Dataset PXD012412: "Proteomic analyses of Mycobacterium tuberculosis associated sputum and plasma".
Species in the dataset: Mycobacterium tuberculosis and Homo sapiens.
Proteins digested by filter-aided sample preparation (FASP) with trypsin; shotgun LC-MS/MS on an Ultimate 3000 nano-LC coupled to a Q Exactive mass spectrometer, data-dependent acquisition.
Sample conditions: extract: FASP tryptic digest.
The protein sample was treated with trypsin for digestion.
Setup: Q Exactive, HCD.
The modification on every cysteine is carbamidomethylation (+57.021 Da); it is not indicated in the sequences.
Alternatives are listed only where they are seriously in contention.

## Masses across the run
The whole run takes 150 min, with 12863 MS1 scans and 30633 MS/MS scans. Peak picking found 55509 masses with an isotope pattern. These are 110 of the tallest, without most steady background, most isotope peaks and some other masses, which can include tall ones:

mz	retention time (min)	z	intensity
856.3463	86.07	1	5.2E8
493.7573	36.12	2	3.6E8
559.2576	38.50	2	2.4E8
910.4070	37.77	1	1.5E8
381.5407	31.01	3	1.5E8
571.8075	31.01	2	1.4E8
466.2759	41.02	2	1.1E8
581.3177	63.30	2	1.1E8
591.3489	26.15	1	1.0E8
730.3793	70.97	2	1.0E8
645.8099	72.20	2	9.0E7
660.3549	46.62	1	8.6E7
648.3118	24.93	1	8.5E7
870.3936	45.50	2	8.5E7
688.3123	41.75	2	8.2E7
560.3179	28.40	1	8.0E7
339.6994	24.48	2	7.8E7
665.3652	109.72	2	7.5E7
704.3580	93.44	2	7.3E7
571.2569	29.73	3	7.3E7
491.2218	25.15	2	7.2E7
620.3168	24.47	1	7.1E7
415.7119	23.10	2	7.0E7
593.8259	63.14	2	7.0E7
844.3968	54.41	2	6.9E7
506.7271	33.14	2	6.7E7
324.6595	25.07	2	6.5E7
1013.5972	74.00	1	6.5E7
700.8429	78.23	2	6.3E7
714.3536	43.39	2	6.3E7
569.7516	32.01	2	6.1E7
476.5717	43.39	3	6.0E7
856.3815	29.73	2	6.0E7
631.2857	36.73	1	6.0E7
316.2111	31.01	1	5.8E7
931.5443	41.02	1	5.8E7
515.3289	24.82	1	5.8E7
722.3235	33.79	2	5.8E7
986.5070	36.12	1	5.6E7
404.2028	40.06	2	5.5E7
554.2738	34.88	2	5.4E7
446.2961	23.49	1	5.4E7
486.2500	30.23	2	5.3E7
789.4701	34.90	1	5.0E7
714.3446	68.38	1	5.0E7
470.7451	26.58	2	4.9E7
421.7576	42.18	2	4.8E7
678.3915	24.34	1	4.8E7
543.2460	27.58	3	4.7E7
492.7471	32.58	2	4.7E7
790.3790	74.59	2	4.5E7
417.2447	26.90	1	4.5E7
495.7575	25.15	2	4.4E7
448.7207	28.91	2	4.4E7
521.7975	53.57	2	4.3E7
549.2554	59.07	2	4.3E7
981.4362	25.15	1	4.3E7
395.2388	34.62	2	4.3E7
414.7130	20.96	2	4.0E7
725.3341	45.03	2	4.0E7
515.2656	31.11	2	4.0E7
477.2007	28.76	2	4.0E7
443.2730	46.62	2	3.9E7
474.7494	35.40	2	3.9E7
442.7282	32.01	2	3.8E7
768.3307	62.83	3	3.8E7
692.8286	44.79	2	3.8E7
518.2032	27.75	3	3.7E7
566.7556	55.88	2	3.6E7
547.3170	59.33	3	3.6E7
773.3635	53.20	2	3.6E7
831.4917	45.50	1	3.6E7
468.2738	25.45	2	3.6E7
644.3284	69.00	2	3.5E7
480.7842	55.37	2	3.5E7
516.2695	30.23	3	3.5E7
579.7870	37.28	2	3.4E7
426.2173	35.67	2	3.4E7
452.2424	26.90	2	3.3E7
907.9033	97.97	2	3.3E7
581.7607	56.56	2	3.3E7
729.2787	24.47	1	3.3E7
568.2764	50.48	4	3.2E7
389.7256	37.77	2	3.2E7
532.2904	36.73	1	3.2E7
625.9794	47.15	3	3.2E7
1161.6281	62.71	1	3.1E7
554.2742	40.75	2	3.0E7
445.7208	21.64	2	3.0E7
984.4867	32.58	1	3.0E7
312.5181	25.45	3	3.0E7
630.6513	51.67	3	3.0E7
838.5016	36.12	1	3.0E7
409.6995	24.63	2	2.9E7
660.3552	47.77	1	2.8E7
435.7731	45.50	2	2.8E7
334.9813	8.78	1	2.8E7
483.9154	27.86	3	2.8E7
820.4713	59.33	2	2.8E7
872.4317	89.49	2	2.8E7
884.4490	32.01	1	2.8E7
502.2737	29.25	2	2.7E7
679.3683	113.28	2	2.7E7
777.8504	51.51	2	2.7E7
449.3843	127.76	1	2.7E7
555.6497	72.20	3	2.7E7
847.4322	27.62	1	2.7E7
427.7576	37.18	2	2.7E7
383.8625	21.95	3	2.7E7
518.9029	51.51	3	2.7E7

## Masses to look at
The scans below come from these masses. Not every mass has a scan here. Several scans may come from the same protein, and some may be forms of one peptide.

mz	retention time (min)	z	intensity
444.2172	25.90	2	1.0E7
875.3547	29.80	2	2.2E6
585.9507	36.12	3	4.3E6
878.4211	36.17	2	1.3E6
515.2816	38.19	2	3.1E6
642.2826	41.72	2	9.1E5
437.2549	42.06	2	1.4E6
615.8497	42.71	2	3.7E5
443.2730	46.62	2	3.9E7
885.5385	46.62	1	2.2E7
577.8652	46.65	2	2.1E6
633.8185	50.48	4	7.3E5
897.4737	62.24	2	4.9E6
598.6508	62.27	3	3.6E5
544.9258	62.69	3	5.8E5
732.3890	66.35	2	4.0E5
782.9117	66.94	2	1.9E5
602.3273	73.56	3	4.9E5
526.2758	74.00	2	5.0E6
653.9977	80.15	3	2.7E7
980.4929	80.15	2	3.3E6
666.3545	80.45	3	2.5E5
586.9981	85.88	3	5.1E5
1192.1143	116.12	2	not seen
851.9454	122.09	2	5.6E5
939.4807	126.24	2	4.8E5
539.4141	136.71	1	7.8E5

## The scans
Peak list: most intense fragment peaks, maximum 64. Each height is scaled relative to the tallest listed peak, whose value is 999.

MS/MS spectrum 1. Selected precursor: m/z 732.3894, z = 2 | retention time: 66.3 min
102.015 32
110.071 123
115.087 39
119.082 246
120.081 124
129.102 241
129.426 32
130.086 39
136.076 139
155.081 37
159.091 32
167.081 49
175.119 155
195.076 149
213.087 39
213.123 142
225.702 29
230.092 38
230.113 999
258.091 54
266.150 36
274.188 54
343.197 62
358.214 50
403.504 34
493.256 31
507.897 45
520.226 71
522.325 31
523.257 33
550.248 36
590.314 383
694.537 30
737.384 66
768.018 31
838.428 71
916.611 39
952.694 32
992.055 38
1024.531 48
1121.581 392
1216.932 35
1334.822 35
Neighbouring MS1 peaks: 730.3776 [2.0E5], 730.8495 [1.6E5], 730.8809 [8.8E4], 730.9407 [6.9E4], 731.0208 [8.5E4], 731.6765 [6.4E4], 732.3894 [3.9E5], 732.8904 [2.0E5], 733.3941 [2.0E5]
Sequence: TQIPSVTFPSASTK [99%]
Annotation: 120.08 immonium F; 129.10 y1-H2O; 130.09 y1-NH3; 213.09 b2-NH3; 230.11 b2; 343.20 b3; 493.26 y5; 590.31 y6; 737.38 y7; 838.43 y8; 1024.53 y10; 1121.58 y11

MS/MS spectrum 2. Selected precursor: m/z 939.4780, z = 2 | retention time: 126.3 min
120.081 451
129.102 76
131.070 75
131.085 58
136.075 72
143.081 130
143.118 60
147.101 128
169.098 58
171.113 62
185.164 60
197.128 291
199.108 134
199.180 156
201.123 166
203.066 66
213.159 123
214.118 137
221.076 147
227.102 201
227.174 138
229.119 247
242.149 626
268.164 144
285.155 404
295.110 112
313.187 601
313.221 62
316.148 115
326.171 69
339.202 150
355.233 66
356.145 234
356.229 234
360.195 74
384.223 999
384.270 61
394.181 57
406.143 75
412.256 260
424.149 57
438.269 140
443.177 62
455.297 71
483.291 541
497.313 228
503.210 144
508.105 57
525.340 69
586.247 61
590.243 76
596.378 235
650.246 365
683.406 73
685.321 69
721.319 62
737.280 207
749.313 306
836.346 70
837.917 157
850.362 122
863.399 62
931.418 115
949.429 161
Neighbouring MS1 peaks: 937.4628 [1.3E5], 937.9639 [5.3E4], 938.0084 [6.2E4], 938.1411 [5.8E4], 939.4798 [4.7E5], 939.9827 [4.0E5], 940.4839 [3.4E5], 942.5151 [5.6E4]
Sequence: AAVAAVLSPEEFM[Oxidation]VLLDS [80%]
Annotation: 120.08 immonium F; 143.08 b2; 203.07 y2-H2O; 221.08 y2; 242.15 b3; 313.19 b4; 316.15 y3-H2O; 355.23 AAVL internal; 356.15 PEE internal; 356.23 a5; 360.20 M[Oxidation]VL internal; 384.22 b5; 394.18 FM[Oxidation]V internal; 406.14 EFM[Oxidation]-H2O internal; 424.15 EFM[Oxidation] internal; 443.18 SPEE internal; 455.30 a6; 483.29 b6; 503.21 PEEF internal; 596.38 b7; 650.25 PEEFM[Oxidation] internal; 683.41 b8; 749.31 PEEFM[Oxidation]V internal

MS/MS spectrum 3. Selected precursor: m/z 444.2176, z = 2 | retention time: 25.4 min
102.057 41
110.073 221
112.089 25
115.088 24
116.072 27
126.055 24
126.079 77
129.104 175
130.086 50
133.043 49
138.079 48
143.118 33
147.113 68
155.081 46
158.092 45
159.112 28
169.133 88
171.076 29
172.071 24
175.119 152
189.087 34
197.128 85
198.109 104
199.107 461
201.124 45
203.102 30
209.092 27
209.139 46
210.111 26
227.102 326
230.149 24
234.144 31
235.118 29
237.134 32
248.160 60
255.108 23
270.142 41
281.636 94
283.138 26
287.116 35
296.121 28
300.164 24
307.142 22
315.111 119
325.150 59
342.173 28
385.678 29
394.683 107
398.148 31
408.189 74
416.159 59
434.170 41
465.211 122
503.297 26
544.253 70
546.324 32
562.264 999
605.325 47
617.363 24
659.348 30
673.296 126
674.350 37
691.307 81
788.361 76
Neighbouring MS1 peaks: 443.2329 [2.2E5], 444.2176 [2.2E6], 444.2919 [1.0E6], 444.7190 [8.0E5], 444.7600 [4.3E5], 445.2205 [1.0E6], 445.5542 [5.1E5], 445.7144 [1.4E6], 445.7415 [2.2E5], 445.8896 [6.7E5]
Sequence: VPEPGCTK [99%]
Annotation: 130.09 y1-NH3; 133.04 immonium C(cam); 147.11 y1; 155.08 PG internal; 169.13 a2; 197.13 b2; 199.11 PE-CO internal; 209.09 PE-H2O internal; 227.10 PE internal; 230.15 y2-H2O; 248.16 y2; 281.64 y5²⁺; 315.11 PGC internal; 385.68 y7-H2O²⁺; 394.68 y7²⁺; 408.19 y3; 416.16 PGCT internal; 465.21 y4; 544.25 y5-H2O; 562.26 y5; 673.30 y6-H2O; 691.31 y6; 788.36 y7

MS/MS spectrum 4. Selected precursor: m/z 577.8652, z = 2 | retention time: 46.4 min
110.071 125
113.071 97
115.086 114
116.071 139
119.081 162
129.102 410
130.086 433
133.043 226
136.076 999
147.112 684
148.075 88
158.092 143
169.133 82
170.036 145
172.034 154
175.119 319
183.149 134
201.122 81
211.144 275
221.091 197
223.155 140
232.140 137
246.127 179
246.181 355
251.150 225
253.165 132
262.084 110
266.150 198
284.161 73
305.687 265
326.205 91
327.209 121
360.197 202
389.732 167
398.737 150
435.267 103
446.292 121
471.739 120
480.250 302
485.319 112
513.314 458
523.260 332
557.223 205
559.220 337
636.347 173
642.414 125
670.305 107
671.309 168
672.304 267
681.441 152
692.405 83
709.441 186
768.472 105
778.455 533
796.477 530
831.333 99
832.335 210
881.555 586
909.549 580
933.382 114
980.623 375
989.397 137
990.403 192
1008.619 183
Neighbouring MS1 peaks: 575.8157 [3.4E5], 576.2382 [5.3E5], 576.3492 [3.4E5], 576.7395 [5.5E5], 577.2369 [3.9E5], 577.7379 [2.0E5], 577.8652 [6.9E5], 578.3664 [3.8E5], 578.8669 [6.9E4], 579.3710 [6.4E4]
Sequence: LRSGVPVSLVK [99%]
Annotation: 129.10 y1-H2O; 130.09 y1-NH3; 147.11 y1; 246.18 y2; 253.17 b2-NH3; 266.15 PVS-H2O internal; 284.16 PVS internal; 305.69 b6²⁺; 389.73 b8-H2O²⁺; 398.74 b8²⁺; 446.29 y4; 485.32 a5; 513.31 b5; 642.41 y6; 681.44 a7; 692.41 b7-NH3; 709.44 b7; 778.46 b8-H2O; 881.56 a9; 909.55 b9; 980.62 a10; 1008.62 b10

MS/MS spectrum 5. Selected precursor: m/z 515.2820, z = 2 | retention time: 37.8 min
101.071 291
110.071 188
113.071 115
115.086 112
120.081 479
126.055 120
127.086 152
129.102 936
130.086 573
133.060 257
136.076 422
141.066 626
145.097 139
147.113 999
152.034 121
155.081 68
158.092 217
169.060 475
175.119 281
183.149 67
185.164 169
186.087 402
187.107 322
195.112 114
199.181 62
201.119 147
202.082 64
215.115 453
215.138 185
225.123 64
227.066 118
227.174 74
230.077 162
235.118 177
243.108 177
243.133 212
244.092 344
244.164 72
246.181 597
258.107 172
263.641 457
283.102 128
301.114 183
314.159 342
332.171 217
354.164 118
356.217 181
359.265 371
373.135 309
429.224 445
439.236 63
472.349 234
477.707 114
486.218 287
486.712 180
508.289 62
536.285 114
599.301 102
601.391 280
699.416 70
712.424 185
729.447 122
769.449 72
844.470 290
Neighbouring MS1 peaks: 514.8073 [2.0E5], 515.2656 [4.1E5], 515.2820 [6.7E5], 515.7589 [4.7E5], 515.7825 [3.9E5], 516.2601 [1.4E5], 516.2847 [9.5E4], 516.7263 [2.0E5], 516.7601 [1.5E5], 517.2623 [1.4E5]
Sequence: ANDQELLVK [99%]
Annotation: 101.07 immonium Q; 129.10 y1-H2O; 130.09 y1-NH3; 147.11 y1; 158.09 a2; 169.06 b2-NH3; 186.09 b2; 246.18 y2; 283.10 b3-H2O; 301.11 b3; 356.22 y6-H2O²⁺; 359.27 y3; 373.14 DQE internal; 472.35 y4; 486.22 DQEL internal; 601.39 y5; 712.42 y6-NH3; 729.45 y6; 844.47 y7

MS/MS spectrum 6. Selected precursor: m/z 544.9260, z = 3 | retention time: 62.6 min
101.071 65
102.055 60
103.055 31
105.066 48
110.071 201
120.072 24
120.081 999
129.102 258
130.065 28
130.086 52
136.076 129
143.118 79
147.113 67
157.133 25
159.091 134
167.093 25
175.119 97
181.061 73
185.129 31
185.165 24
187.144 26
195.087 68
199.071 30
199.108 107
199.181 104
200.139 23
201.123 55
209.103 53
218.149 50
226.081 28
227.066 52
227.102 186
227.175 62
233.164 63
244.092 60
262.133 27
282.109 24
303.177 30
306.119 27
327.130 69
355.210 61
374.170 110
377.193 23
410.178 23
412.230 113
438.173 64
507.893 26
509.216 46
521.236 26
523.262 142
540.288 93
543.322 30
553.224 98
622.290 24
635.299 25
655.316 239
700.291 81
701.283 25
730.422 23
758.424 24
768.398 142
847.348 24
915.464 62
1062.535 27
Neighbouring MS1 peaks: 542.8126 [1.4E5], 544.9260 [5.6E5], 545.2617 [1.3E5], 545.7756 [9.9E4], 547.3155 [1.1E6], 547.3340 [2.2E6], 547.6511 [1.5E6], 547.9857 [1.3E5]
Sequence: QDTPEFFIDQGHAK [99%]
Annotation: 101.07 a1; 102.06 immonium E; 110.07 immonium H; 120.08 immonium F; 129.10 y1-H2O; 130.09 y1-NH3; 147.11 y1; 167.09 GH-CO internal; 195.09 GH internal; 199.11 TP internal; 200.14 y2-H2O; 201.12 y2-NH3; 209.10 HA internal; 218.15 y2; 226.08 b2-H2O; 227.07 b2-NH3; 227.10 PE internal; 244.09 b2; 262.13 y5-NH3²⁺; 327.13 b3-H2O; 355.21 y3; 374.17 PEF internal; 412.23 y4; 438.17 DQGH internal; 521.24 PEFF internal; 523.26 y5-NH3; 540.29 y5; 553.22 b5-H2O; 655.32 y6; 700.29 b6-H2O; 701.28 b6-NH3; 768.40 y7; 915.46 y8; 1062.54 y9

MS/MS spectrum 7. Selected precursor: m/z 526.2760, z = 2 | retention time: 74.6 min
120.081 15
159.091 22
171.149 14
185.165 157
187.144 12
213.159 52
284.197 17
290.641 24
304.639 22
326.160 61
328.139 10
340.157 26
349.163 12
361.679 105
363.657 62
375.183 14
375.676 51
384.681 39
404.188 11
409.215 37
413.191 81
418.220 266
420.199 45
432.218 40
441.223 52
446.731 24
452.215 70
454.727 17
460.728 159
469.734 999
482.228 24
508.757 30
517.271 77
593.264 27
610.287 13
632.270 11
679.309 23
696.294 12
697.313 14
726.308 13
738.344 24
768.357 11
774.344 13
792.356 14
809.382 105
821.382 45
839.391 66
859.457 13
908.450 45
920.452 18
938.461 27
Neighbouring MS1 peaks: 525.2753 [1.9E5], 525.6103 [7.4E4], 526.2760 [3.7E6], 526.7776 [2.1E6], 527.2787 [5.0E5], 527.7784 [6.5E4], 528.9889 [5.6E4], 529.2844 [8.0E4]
Sequence: unidentified

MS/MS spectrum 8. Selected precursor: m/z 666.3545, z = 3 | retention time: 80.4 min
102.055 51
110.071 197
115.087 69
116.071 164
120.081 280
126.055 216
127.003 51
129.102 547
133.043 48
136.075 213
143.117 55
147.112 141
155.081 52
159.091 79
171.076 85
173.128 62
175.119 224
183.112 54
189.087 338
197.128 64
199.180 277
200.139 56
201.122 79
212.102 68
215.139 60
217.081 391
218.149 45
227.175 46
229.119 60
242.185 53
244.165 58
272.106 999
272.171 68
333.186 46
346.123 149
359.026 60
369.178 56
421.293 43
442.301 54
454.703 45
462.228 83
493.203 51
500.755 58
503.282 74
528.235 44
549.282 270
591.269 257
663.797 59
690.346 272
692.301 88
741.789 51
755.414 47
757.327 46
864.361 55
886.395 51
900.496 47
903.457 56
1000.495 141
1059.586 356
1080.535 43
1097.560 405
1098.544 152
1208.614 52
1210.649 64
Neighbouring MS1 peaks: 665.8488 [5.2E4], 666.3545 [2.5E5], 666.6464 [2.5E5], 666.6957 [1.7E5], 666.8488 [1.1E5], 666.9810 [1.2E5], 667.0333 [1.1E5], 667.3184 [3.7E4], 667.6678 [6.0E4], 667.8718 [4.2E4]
Sequence: SEELSLKLPPNVVEESAR [99%]
Annotation: 102.06 immonium E; 175.12 y1; 189.09 a2; 217.08 b2; 333.19 y3; 346.12 b3; 442.30 LSLK internal; 462.23 y4; 500.76 y9²⁺; 528.24 b5-H2O; 549.28 y10²⁺; 591.27 y5; 690.35 y6; 900.50 b8; 903.46 y8; 1000.50 y9; 1080.54 y10-NH3; 1097.56 y10; 1210.65 y11

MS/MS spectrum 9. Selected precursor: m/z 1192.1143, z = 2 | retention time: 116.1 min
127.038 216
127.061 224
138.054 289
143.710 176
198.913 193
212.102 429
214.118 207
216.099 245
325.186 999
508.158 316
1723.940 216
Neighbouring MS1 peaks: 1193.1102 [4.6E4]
Sequence: no reliable match

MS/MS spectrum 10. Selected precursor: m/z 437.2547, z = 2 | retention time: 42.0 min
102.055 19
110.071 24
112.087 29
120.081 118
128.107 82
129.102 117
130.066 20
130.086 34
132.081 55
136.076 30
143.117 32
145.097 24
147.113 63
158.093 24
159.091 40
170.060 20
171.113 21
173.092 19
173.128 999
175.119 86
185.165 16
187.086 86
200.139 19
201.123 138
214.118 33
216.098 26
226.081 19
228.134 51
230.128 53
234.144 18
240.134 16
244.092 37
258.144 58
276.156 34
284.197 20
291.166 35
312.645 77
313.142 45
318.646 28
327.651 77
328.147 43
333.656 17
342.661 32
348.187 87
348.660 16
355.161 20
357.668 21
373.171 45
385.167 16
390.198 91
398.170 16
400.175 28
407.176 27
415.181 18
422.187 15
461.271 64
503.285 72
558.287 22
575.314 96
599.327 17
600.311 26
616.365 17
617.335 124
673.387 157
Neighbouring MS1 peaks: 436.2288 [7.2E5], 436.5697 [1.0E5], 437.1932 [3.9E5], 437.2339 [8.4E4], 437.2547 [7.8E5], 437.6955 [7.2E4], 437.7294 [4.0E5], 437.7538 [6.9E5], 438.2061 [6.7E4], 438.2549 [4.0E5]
Sequence: SIGLINEK [99%]
Annotation: 102.06 immonium E; 129.10 y1-H2O; 130.09 y1-NH3; 143.12 IG-CO internal; 147.11 y1; 171.11 IG internal; 173.13 a2; 200.14 IN-CO internal; 201.12 b2; 216.10 NE-CO internal; 226.08 NE-H2O internal; 228.13 IN internal; 240.13 b3-H2O; 244.09 NE internal; 258.14 b3; 276.16 y2; 284.20 IGL internal; 373.17 y3-NH3; 390.20 y3; 503.29 y4; 616.37 y5; 673.39 y6

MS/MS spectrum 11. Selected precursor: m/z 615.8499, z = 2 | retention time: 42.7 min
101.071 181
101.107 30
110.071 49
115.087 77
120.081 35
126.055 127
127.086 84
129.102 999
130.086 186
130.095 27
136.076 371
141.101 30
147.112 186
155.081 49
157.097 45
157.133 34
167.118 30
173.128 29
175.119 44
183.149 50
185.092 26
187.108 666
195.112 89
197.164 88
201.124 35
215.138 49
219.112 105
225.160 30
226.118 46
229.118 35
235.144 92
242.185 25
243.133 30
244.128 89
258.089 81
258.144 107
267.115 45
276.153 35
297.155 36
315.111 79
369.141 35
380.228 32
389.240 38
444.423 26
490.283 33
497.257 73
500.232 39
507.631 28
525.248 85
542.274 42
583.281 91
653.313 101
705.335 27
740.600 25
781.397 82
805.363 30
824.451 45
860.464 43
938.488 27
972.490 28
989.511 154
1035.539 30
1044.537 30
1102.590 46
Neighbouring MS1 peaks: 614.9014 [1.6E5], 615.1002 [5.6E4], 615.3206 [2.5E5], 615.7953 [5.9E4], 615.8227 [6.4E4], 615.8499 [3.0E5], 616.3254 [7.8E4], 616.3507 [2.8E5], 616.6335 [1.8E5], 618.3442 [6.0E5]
Sequence: KIEEQLTLEK [99%]
Annotation: 101.07 immonium Q; 101.11 a1; 129.10 y1-H2O; 130.09 y1-NH3; 147.11 y1; 225.16 b2-NH3; 242.19 b2; 258.14 y2-H2O; 276.15 y2; 389.24 y3; 490.28 y4; 824.45 b7-H2O; 860.46 y7; 972.49 y8-NH3; 989.51 y8; 1102.59 y9

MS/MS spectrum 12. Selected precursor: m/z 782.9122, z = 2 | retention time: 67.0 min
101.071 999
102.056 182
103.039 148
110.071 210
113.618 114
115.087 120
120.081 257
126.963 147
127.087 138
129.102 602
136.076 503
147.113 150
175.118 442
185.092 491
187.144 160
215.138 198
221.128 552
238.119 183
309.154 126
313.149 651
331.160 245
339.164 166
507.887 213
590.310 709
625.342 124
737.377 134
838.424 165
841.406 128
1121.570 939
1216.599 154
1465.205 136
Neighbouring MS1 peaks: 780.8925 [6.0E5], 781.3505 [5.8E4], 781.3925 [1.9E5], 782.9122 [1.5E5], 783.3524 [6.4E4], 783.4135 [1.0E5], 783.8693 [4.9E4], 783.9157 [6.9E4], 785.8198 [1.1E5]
Relative to scan 1, the neutral mass is about 101.05 Da heavier. Shared peaks include scan 1's y6, y7, y8 and y11. Shifted by that mass: scan 1's b2 to 331.16 (b3 here).
Sequence: TTQIPSVTFPSASTK [90%]
Annotation: 101.07 immonium Q; 120.08 immonium F; 129.10 y1-H2O; 147.11 y1; 185.09 b2-H2O; 313.15 b3-H2O; 331.16 b3; 590.31 y6; 737.38 y7; 838.42 y8; 1121.57 y11

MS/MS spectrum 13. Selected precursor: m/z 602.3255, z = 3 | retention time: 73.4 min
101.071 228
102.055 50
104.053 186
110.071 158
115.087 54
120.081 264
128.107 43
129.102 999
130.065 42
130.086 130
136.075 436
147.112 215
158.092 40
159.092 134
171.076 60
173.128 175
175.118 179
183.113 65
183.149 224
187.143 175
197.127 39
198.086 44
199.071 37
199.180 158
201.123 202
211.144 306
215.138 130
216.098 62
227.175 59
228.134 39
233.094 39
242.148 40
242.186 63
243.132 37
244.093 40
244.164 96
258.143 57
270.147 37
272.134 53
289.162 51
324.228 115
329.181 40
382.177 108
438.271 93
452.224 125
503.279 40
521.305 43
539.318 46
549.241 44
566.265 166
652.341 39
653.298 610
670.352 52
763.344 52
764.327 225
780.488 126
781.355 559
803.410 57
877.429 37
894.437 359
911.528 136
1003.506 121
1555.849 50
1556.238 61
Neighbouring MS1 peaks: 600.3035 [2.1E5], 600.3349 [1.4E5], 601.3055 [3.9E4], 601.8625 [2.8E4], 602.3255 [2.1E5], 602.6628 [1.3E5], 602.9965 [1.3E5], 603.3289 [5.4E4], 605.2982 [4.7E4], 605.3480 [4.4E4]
Sequence: LKPLLNTMIQSNYNR [98%]
Annotation: 101.07 immonium Q; 104.05 immonium M; 136.08 immonium Y; 158.09 y1-NH3; 175.12 y1; 183.15 PL-CO internal; 198.09 NT-H2O internal; 199.18 LL-CO internal; 211.14 PL internal; 216.10 NT internal; 227.18 LL internal; 228.13 LN internal; 233.09 TM internal; 242.15 IQ internal; 242.19 b2; 272.13 y2-NH3; 289.16 y2; 324.23 PLL internal; 329.18 LNT internal; 382.18 y6-H2O²⁺; 438.27 PLLN internal; 452.22 y3; 539.32 PLLNT internal; 549.24 y4-NH3; 566.27 y4; 653.30 y5; 670.35 PLLNTM internal; 763.34 y6-H2O; 764.33 y6-NH3; 780.49 b7; 781.36 y6; 894.44 y7; 911.53 b8

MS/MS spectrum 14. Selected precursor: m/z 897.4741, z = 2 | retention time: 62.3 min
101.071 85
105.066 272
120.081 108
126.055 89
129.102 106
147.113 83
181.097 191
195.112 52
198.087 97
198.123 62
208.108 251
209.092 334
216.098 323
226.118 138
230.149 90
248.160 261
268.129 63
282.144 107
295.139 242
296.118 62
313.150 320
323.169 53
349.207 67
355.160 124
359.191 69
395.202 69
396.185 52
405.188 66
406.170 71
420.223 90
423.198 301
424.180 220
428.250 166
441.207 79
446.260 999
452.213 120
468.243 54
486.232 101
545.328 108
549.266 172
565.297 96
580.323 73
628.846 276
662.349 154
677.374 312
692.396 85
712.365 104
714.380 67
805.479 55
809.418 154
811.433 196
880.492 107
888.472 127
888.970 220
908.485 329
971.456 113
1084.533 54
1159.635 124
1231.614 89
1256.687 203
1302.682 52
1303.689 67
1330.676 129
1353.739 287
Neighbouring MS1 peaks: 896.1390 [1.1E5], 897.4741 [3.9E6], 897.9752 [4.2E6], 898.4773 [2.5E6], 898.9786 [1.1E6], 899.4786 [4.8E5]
Sequence: QPSQPPPQEIFVPTTK [99%]
Annotation: 101.07 a1; 120.08 immonium F; 129.10 y1-H2O; 147.11 y1; 195.11 PP internal; 198.09 SQ-H2O internal; 198.12 a2; 208.11 b2-H2O; 209.09 b2-NH3; 216.10 SQ internal; 226.12 b2; 230.15 y2-H2O; 248.16 y2; 295.14 b3-H2O; 313.15 b3; 323.17 QPP internal; 349.21 y3; 355.16 PQE internal; 420.22 QPPP internal; 423.20 b4-H2O; 424.18 b4-NH3; 428.25 y4-H2O; 441.21 b4; 446.26 y4; 452.21 PPQE internal; 468.24 PQEI internal; 545.33 y5; 549.27 PPPQE internal; 565.30 PPQEI internal; 580.32 y10²⁺; 628.85 y11²⁺; 662.35 PPPQEI internal; 677.37 y12²⁺; 692.40 y6; 712.37 PPQEIF internal; 714.38 PQEIFV internal; 805.48 y7; 888.47 parent-H2O²⁺; 888.97 parent-H2O²⁺ iso1; 971.46 b9-H2O; 1084.53 b10-H2O; 1159.64 y10; 1231.61 b11-H2O; 1256.69 y11; 1330.68 b12-H2O; 1353.74 y12

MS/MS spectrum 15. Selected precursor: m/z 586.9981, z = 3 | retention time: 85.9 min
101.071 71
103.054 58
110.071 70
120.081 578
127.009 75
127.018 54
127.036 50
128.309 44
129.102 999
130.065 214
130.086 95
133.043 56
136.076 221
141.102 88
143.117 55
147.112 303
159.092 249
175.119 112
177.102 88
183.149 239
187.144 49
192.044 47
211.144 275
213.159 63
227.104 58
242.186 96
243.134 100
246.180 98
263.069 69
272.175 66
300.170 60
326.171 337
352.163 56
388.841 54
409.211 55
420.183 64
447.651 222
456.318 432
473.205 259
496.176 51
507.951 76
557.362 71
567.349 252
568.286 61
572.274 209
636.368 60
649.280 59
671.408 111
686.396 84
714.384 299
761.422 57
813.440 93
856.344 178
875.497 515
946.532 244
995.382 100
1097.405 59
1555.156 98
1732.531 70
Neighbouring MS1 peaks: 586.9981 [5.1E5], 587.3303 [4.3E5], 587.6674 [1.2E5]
Sequence: KIPLDM[Oxidation]VAGFNTPLVK [99%]
Annotation: 120.08 immonium F; 129.10 y1-H2O; 130.09 y1-NH3; 147.11 y1; 242.19 b2; 246.18 y2; 326.17 PLD internal; 456.32 y4; 473.21 PLDM[Oxidation] internal; 557.36 y5; 567.35 b5; 572.27 PLDM[Oxidation]V internal; 671.41 y6; 714.38 b6; 875.50 y8; 946.53 y9

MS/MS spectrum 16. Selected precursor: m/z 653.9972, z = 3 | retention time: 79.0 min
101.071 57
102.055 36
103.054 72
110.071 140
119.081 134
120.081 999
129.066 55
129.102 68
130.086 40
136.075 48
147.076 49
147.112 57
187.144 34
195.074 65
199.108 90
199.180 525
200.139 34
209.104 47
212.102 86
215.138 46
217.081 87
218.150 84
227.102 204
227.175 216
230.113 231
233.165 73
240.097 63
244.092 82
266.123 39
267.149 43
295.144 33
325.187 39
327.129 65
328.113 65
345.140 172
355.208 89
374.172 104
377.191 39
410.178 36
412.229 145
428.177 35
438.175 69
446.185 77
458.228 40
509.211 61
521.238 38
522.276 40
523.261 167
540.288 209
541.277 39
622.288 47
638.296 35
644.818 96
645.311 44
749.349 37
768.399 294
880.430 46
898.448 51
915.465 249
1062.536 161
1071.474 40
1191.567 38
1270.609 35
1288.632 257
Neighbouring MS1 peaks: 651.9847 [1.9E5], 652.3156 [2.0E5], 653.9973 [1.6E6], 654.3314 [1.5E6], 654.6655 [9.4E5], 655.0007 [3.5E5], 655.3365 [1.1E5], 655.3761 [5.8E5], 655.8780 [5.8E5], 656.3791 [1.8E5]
Relative to scan 6, the neutral mass is about 327.21 Da heavier. Shared peaks include scan 6's y1, y2, y3, y4, y5, y7, y8 and y9.
Sequence: ILTQDTPEFFIDQGHAK [99%]
Annotation: 101.07 immonium Q; 102.06 immonium E; 110.07 immonium H; 120.08 immonium F; 129.10 y1-H2O; 130.09 y1-NH3; 147.11 y1; 187.14 LT-CO internal; 199.11 TP internal; 199.18 a2; 200.14 y2-H2O; 209.10 HA internal; 212.10 TQ-H2O internal; 215.14 LT internal; 217.08 DT internal; 218.15 y2; 227.10 PE internal; 227.18 b2; 230.11 TQ internal; 244.09 QD internal; 266.12 GHA internal; 267.15 FF-CO internal; 295.14 FF internal; 327.13 TQD-H2O internal; 345.14 TQD internal; 355.21 y3; 374.17 PEF internal; 412.23 y4; 438.18 DQGH internal; 446.19 TQDT internal; 521.24 PEFF internal; 523.26 y5-NH3; 540.29 y5; 644.82 y11²⁺; 749.35 PEFFID internal; 768.40 y7; 898.45 b8; 915.47 y8; 1062.54 y9; 1191.57 y10; 1270.61 y11-H2O; 1288.63 y11

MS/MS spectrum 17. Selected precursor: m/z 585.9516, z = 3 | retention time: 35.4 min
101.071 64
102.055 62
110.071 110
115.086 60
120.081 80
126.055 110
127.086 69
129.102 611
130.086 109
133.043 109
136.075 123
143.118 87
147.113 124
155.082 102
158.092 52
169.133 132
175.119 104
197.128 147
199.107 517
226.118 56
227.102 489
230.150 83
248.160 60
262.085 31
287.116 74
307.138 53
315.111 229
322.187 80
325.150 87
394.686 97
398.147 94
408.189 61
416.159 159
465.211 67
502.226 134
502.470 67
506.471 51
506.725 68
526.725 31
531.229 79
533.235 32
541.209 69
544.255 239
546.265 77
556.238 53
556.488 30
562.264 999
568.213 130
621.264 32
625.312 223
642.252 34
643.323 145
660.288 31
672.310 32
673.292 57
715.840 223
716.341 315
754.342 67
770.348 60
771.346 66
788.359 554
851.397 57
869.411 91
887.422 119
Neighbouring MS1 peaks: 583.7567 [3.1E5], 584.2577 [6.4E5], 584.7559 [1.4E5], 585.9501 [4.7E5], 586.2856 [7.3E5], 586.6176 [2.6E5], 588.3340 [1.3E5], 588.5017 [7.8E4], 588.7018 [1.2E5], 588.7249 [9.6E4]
Relative to scan 3, this peptide measures about 868.41 Da heavier. The peaks in common include that scan's b2, y1, y2, y3, y4, y5, y7 and y7²⁺. Shifted by that mass, divided by the ion's charge: scan 3's y5²⁺ to 715.84 (y13²⁺ here).
Sequence: VPEPGCTKVPEPGCTK [99%]
Annotation: 102.06 immonium E; 129.10 y1-H2O; 130.09 y1-NH3; 133.04 immonium C(cam); 147.11 y1; 169.13 a2; 197.13 b2; 230.15 y2-H2O; 248.16 y2; 315.11 PGC internal; 394.69 y7²⁺; 408.19 y3; 416.16 PGCT internal; 465.21 y4; 541.21 PEPGC internal; 544.26 y5-H2O; 562.26 y5; 642.25 PEPGCT internal; 643.32 PGCTKV internal; 673.29 y6-H2O; 715.84 y13²⁺; 716.34 y13²⁺ iso1; 770.35 y7-H2O; 788.36 y7; 851.40 b8-H2O; 869.41 b8; 887.42 y8

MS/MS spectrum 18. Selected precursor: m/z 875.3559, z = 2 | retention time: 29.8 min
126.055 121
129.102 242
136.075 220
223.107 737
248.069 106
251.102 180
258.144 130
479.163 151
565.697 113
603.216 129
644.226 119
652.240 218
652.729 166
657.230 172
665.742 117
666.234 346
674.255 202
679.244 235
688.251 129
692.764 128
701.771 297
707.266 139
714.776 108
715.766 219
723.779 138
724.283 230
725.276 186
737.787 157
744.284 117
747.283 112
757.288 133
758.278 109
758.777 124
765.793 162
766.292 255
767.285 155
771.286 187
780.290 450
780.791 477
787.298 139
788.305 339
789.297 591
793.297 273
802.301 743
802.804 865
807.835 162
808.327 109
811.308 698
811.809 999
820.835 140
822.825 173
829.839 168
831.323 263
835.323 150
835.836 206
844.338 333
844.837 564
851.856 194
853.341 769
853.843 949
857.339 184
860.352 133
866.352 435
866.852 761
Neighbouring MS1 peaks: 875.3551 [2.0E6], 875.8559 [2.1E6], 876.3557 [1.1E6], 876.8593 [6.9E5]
Sequence: unassigned

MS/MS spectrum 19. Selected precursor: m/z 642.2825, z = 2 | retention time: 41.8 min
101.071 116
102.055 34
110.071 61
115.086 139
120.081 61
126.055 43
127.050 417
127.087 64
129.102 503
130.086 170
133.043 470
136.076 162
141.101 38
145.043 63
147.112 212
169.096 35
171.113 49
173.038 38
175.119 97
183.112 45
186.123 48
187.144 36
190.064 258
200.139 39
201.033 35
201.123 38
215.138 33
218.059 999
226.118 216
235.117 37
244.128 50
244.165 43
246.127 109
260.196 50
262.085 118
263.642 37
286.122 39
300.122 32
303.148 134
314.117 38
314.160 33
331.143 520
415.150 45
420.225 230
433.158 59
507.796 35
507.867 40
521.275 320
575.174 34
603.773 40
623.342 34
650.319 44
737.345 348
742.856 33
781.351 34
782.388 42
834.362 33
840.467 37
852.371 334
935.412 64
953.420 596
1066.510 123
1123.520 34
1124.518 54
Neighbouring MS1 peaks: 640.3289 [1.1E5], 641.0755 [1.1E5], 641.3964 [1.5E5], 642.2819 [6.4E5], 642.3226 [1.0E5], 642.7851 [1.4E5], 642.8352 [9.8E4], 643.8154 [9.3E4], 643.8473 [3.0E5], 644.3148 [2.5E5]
Sequence: CGLTDSETCLK [99%]
Annotation: 102.06 immonium E; 129.10 y1-H2O; 130.09 y1-NH3; 133.04 a1; 147.11 y1; 171.11 GL internal; 187.14 LT-CO internal; 190.06 a2; 215.14 LT internal; 218.06 b2; 260.20 y2; 262.09 TC internal; 303.15 a3; 331.14 b3; 420.23 y3; 433.16 TDSE internal; 521.28 y4; 650.32 y5; 737.35 y6; 834.36 y7-H2O; 852.37 y7; 935.41 y8-H2O; 953.42 y8; 1066.51 y9; 1123.52 y10

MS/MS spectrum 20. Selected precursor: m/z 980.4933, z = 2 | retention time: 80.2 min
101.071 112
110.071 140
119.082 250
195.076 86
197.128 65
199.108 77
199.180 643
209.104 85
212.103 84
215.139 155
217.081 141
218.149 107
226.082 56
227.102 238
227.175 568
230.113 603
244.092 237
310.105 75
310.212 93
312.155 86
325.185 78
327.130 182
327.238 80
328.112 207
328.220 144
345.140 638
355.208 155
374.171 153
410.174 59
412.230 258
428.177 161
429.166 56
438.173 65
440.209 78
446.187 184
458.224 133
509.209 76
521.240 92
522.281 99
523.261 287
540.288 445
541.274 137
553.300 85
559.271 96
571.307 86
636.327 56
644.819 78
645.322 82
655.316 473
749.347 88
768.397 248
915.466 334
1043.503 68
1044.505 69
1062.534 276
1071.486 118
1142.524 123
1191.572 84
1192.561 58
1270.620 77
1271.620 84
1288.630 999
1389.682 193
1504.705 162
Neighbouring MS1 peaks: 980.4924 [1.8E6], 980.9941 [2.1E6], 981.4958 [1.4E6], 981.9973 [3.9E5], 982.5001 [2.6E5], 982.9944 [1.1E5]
Same neutral mass as scan 16, in a different charge state. The peaks in common include that scan's y4, y5, y7, y8, y9, y10, y11 and y11²⁺.
Sequence: ILTQDTPEFFIDQGHAK [99%]
Annotation: 101.07 immonium Q; 110.07 immonium H; 197.13 LT-H2O internal; 199.11 TP internal; 199.18 a2; 209.10 HA internal; 212.10 TQ-H2O internal; 215.14 LT internal; 217.08 DT internal; 218.15 y2; 227.10 PE internal; 227.18 b2; 230.11 TQ internal; 244.09 QD internal; 310.21 b3-H2O; 327.13 TQD-H2O internal; 328.22 b3; 345.14 TQD internal; 355.21 y3; 374.17 PEF internal; 412.23 y4; 438.17 DQGH internal; 446.19 TQDT internal; 458.22 LTQD internal; 521.24 PEFF internal; 523.26 y5-NH3; 540.29 y5; 553.30 b5-H2O; 571.31 b5; 644.82 y11²⁺; 645.32 y11²⁺ iso1; 655.32 y6; 749.35 PEFFID internal; 768.40 y7; 915.47 y8; 1062.53 y9; 1191.57 y10; 1270.62 y11-H2O; 1271.62 y11-H2O iso1; 1288.63 y11; 1389.68 y12; 1504.71 y13

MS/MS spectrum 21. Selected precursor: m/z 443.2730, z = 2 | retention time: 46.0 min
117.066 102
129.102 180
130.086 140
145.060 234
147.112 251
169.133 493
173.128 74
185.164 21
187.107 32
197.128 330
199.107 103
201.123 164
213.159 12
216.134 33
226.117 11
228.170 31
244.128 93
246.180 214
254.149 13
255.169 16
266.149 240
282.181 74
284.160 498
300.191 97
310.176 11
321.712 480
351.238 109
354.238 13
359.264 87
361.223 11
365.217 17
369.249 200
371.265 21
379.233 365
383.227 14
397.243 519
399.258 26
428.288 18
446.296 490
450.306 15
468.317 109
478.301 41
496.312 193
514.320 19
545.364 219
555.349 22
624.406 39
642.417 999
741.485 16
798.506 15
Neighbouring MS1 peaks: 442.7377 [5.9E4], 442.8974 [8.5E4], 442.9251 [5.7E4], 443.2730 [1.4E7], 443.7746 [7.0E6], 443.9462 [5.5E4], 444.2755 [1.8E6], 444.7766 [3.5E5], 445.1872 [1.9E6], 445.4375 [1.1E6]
Compared with scan 4, the neutral mass is about 269.18 Da lighter. Shared peaks include that scan's y1, y2, y4 and y6. Moved by the same mass: scan 4's b5 to 244.13 (b3 here).
Sequence: SGVPVSLVK [99%]
Annotation: 117.07 a2; 129.10 y1-H2O; 130.09 y1-NH3; 145.06 b2; 147.11 y1; 169.13 VP-CO internal; 173.13 SL-CO internal; 185.16 LV-CO internal; 187.11 VS internal; 197.13 VP internal; 201.12 SL internal; 213.16 LV internal; 216.13 a3; 226.12 b3-H2O; 228.17 y2-H2O; 244.13 b3; 246.18 y2; 254.15 GVP internal; 266.15 PVS-H2O internal; 282.18 VSL-H2O internal; 284.16 PVS internal; 300.19 VSL internal; 321.71 y6²⁺; 359.26 y3; 383.23 VPVS internal; 397.24 PVSL internal; 399.26 VSLV internal; 428.29 y4-H2O; 446.30 y4; 496.31 PVSLV internal; 545.36 y5; 624.41 y6-H2O; 642.42 y6; 741.49 y7; 798.51 y8

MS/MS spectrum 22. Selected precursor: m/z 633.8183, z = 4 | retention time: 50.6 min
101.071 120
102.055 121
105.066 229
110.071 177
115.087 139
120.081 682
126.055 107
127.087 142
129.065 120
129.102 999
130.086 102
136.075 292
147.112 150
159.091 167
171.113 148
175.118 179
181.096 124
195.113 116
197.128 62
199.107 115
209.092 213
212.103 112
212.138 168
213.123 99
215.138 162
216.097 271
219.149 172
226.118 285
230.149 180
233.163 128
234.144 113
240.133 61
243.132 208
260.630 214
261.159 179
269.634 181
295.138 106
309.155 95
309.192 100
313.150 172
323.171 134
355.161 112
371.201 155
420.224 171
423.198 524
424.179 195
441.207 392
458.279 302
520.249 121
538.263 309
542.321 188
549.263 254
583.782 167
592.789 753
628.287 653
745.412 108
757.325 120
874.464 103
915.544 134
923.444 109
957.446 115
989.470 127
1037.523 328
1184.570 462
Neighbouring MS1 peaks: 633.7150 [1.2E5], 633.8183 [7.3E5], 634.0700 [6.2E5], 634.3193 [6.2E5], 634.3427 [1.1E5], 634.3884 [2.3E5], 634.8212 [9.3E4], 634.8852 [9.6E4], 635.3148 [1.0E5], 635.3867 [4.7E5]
Compared with scan 14, the neutral mass is about 738.31 Da heavier. Shared peaks include scan 14's b2, b3, b4 and y1. Shifted by that mass: that scan's y4 to 1184.57 (y10 here).
Sequence: QPSQPPPQEIFVPTTKEPCHSK [98%]
Annotation: 101.07 a1; 102.06 immonium E; 110.07 immonium H; 120.08 immonium F; 129.10 y1-H2O; 130.09 y1-NH3; 147.11 y1; 171.11 PT-CO internal; 181.10 PT-H2O internal; 195.11 PP internal; 197.13 VP internal; 199.11 PT internal; 209.09 b2-NH3; 212.14 TK-H2O internal; 215.14 EI-CO internal; 216.10 SQ internal; 226.12 b2; 230.15 TK internal; 233.16 IF-CO internal; 234.14 y2; 243.13 EI internal; 261.16 IF internal; 295.14 b3-H2O; 313.15 b3; 323.17 QPP internal; 355.16 PQE internal; 371.20 y3; 420.22 QPPP internal; 423.20 b4-H2O; 424.18 b4-NH3; 441.21 b4; 520.25 b5-H2O; 538.26 b5; 549.26 PPPQE internal; 583.78 y10-H2O²⁺; 592.79 y10²⁺; 628.29 y5; 757.33 y6; 989.47 b9; 1037.52 y18-H2O²⁺; 1184.57 y10

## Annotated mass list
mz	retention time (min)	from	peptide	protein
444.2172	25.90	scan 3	VPEPGCTK	SPRR3
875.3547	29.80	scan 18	unlabelled	-
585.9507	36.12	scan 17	VPEPGCTKVPEPGCTK	SPRR3
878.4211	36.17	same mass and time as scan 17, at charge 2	VPEPGCTKVPEPGCTK	SPRR3
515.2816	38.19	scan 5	ANDQELLVK	BPIFB1
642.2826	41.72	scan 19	CGLTDSETCLK	MUC5AC
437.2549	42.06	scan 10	SIGLINEK	BPIFB1
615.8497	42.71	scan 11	KIEEQLTLEK	SERPINB1
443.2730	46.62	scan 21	SGVPVSLVK	BPIFB1
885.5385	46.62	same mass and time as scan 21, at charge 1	SGVPVSLVK	BPIFB1
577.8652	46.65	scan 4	LRSGVPVSLVK	BPIFB1
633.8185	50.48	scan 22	QPSQPPPQEIFVPTTKEPCHSK	SPRR3
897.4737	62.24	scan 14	QPSQPPPQEIFVPTTK	SPRR3
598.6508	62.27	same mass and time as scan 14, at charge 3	QPSQPPPQEIFVPTTK	SPRR3
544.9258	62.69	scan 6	QDTPEFFIDQGHAK	BPIFB1
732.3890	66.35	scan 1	TQIPSVTFPSASTK	MUC7
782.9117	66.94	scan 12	TTQIPSVTFPSASTK	MUC7
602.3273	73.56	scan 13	LKPLLNTMIQSNYNR	TCN1
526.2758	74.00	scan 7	unlabelled	-
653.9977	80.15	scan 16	ILTQDTPEFFIDQGHAK	BPIFB1
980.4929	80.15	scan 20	ILTQDTPEFFIDQGHAK	BPIFB1
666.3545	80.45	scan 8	SEELSLKLPPNVVEESAR	A2M
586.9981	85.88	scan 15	KIPLDM[Oxidation]VAGFNTPLVK	BPIFB1
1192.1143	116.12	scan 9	unlabelled	-
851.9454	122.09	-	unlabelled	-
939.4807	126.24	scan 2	AAVAAVLSPEEFM[Oxidation]VLLDS (uncertain)	BPIFB1, if the peptide is right
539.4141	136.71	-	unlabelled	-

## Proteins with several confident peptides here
- Scans 1 and 12: 2 peptides of Mucin-7 (MUC7, Q8TAX7). These scans cover residues 108-122 of its 377 residues.
- Scans 3, 14, 17 and 22: 4 peptides of Small proline-rich protein 3 (SPRR3, Q9UBC9). These scans cover residues 23-44 and 61-76 of its 169 residues.
- Scans 4, 5, 6, 10, 15, 16, 20 and 21: 7 peptides of BPI fold-containing family B member 1 (BPIFB1, Q8TDL5). These scans cover residues 103-126, 320-327, 340-356 and 442-452 of its 484 residues. Scan 2 may belong here too.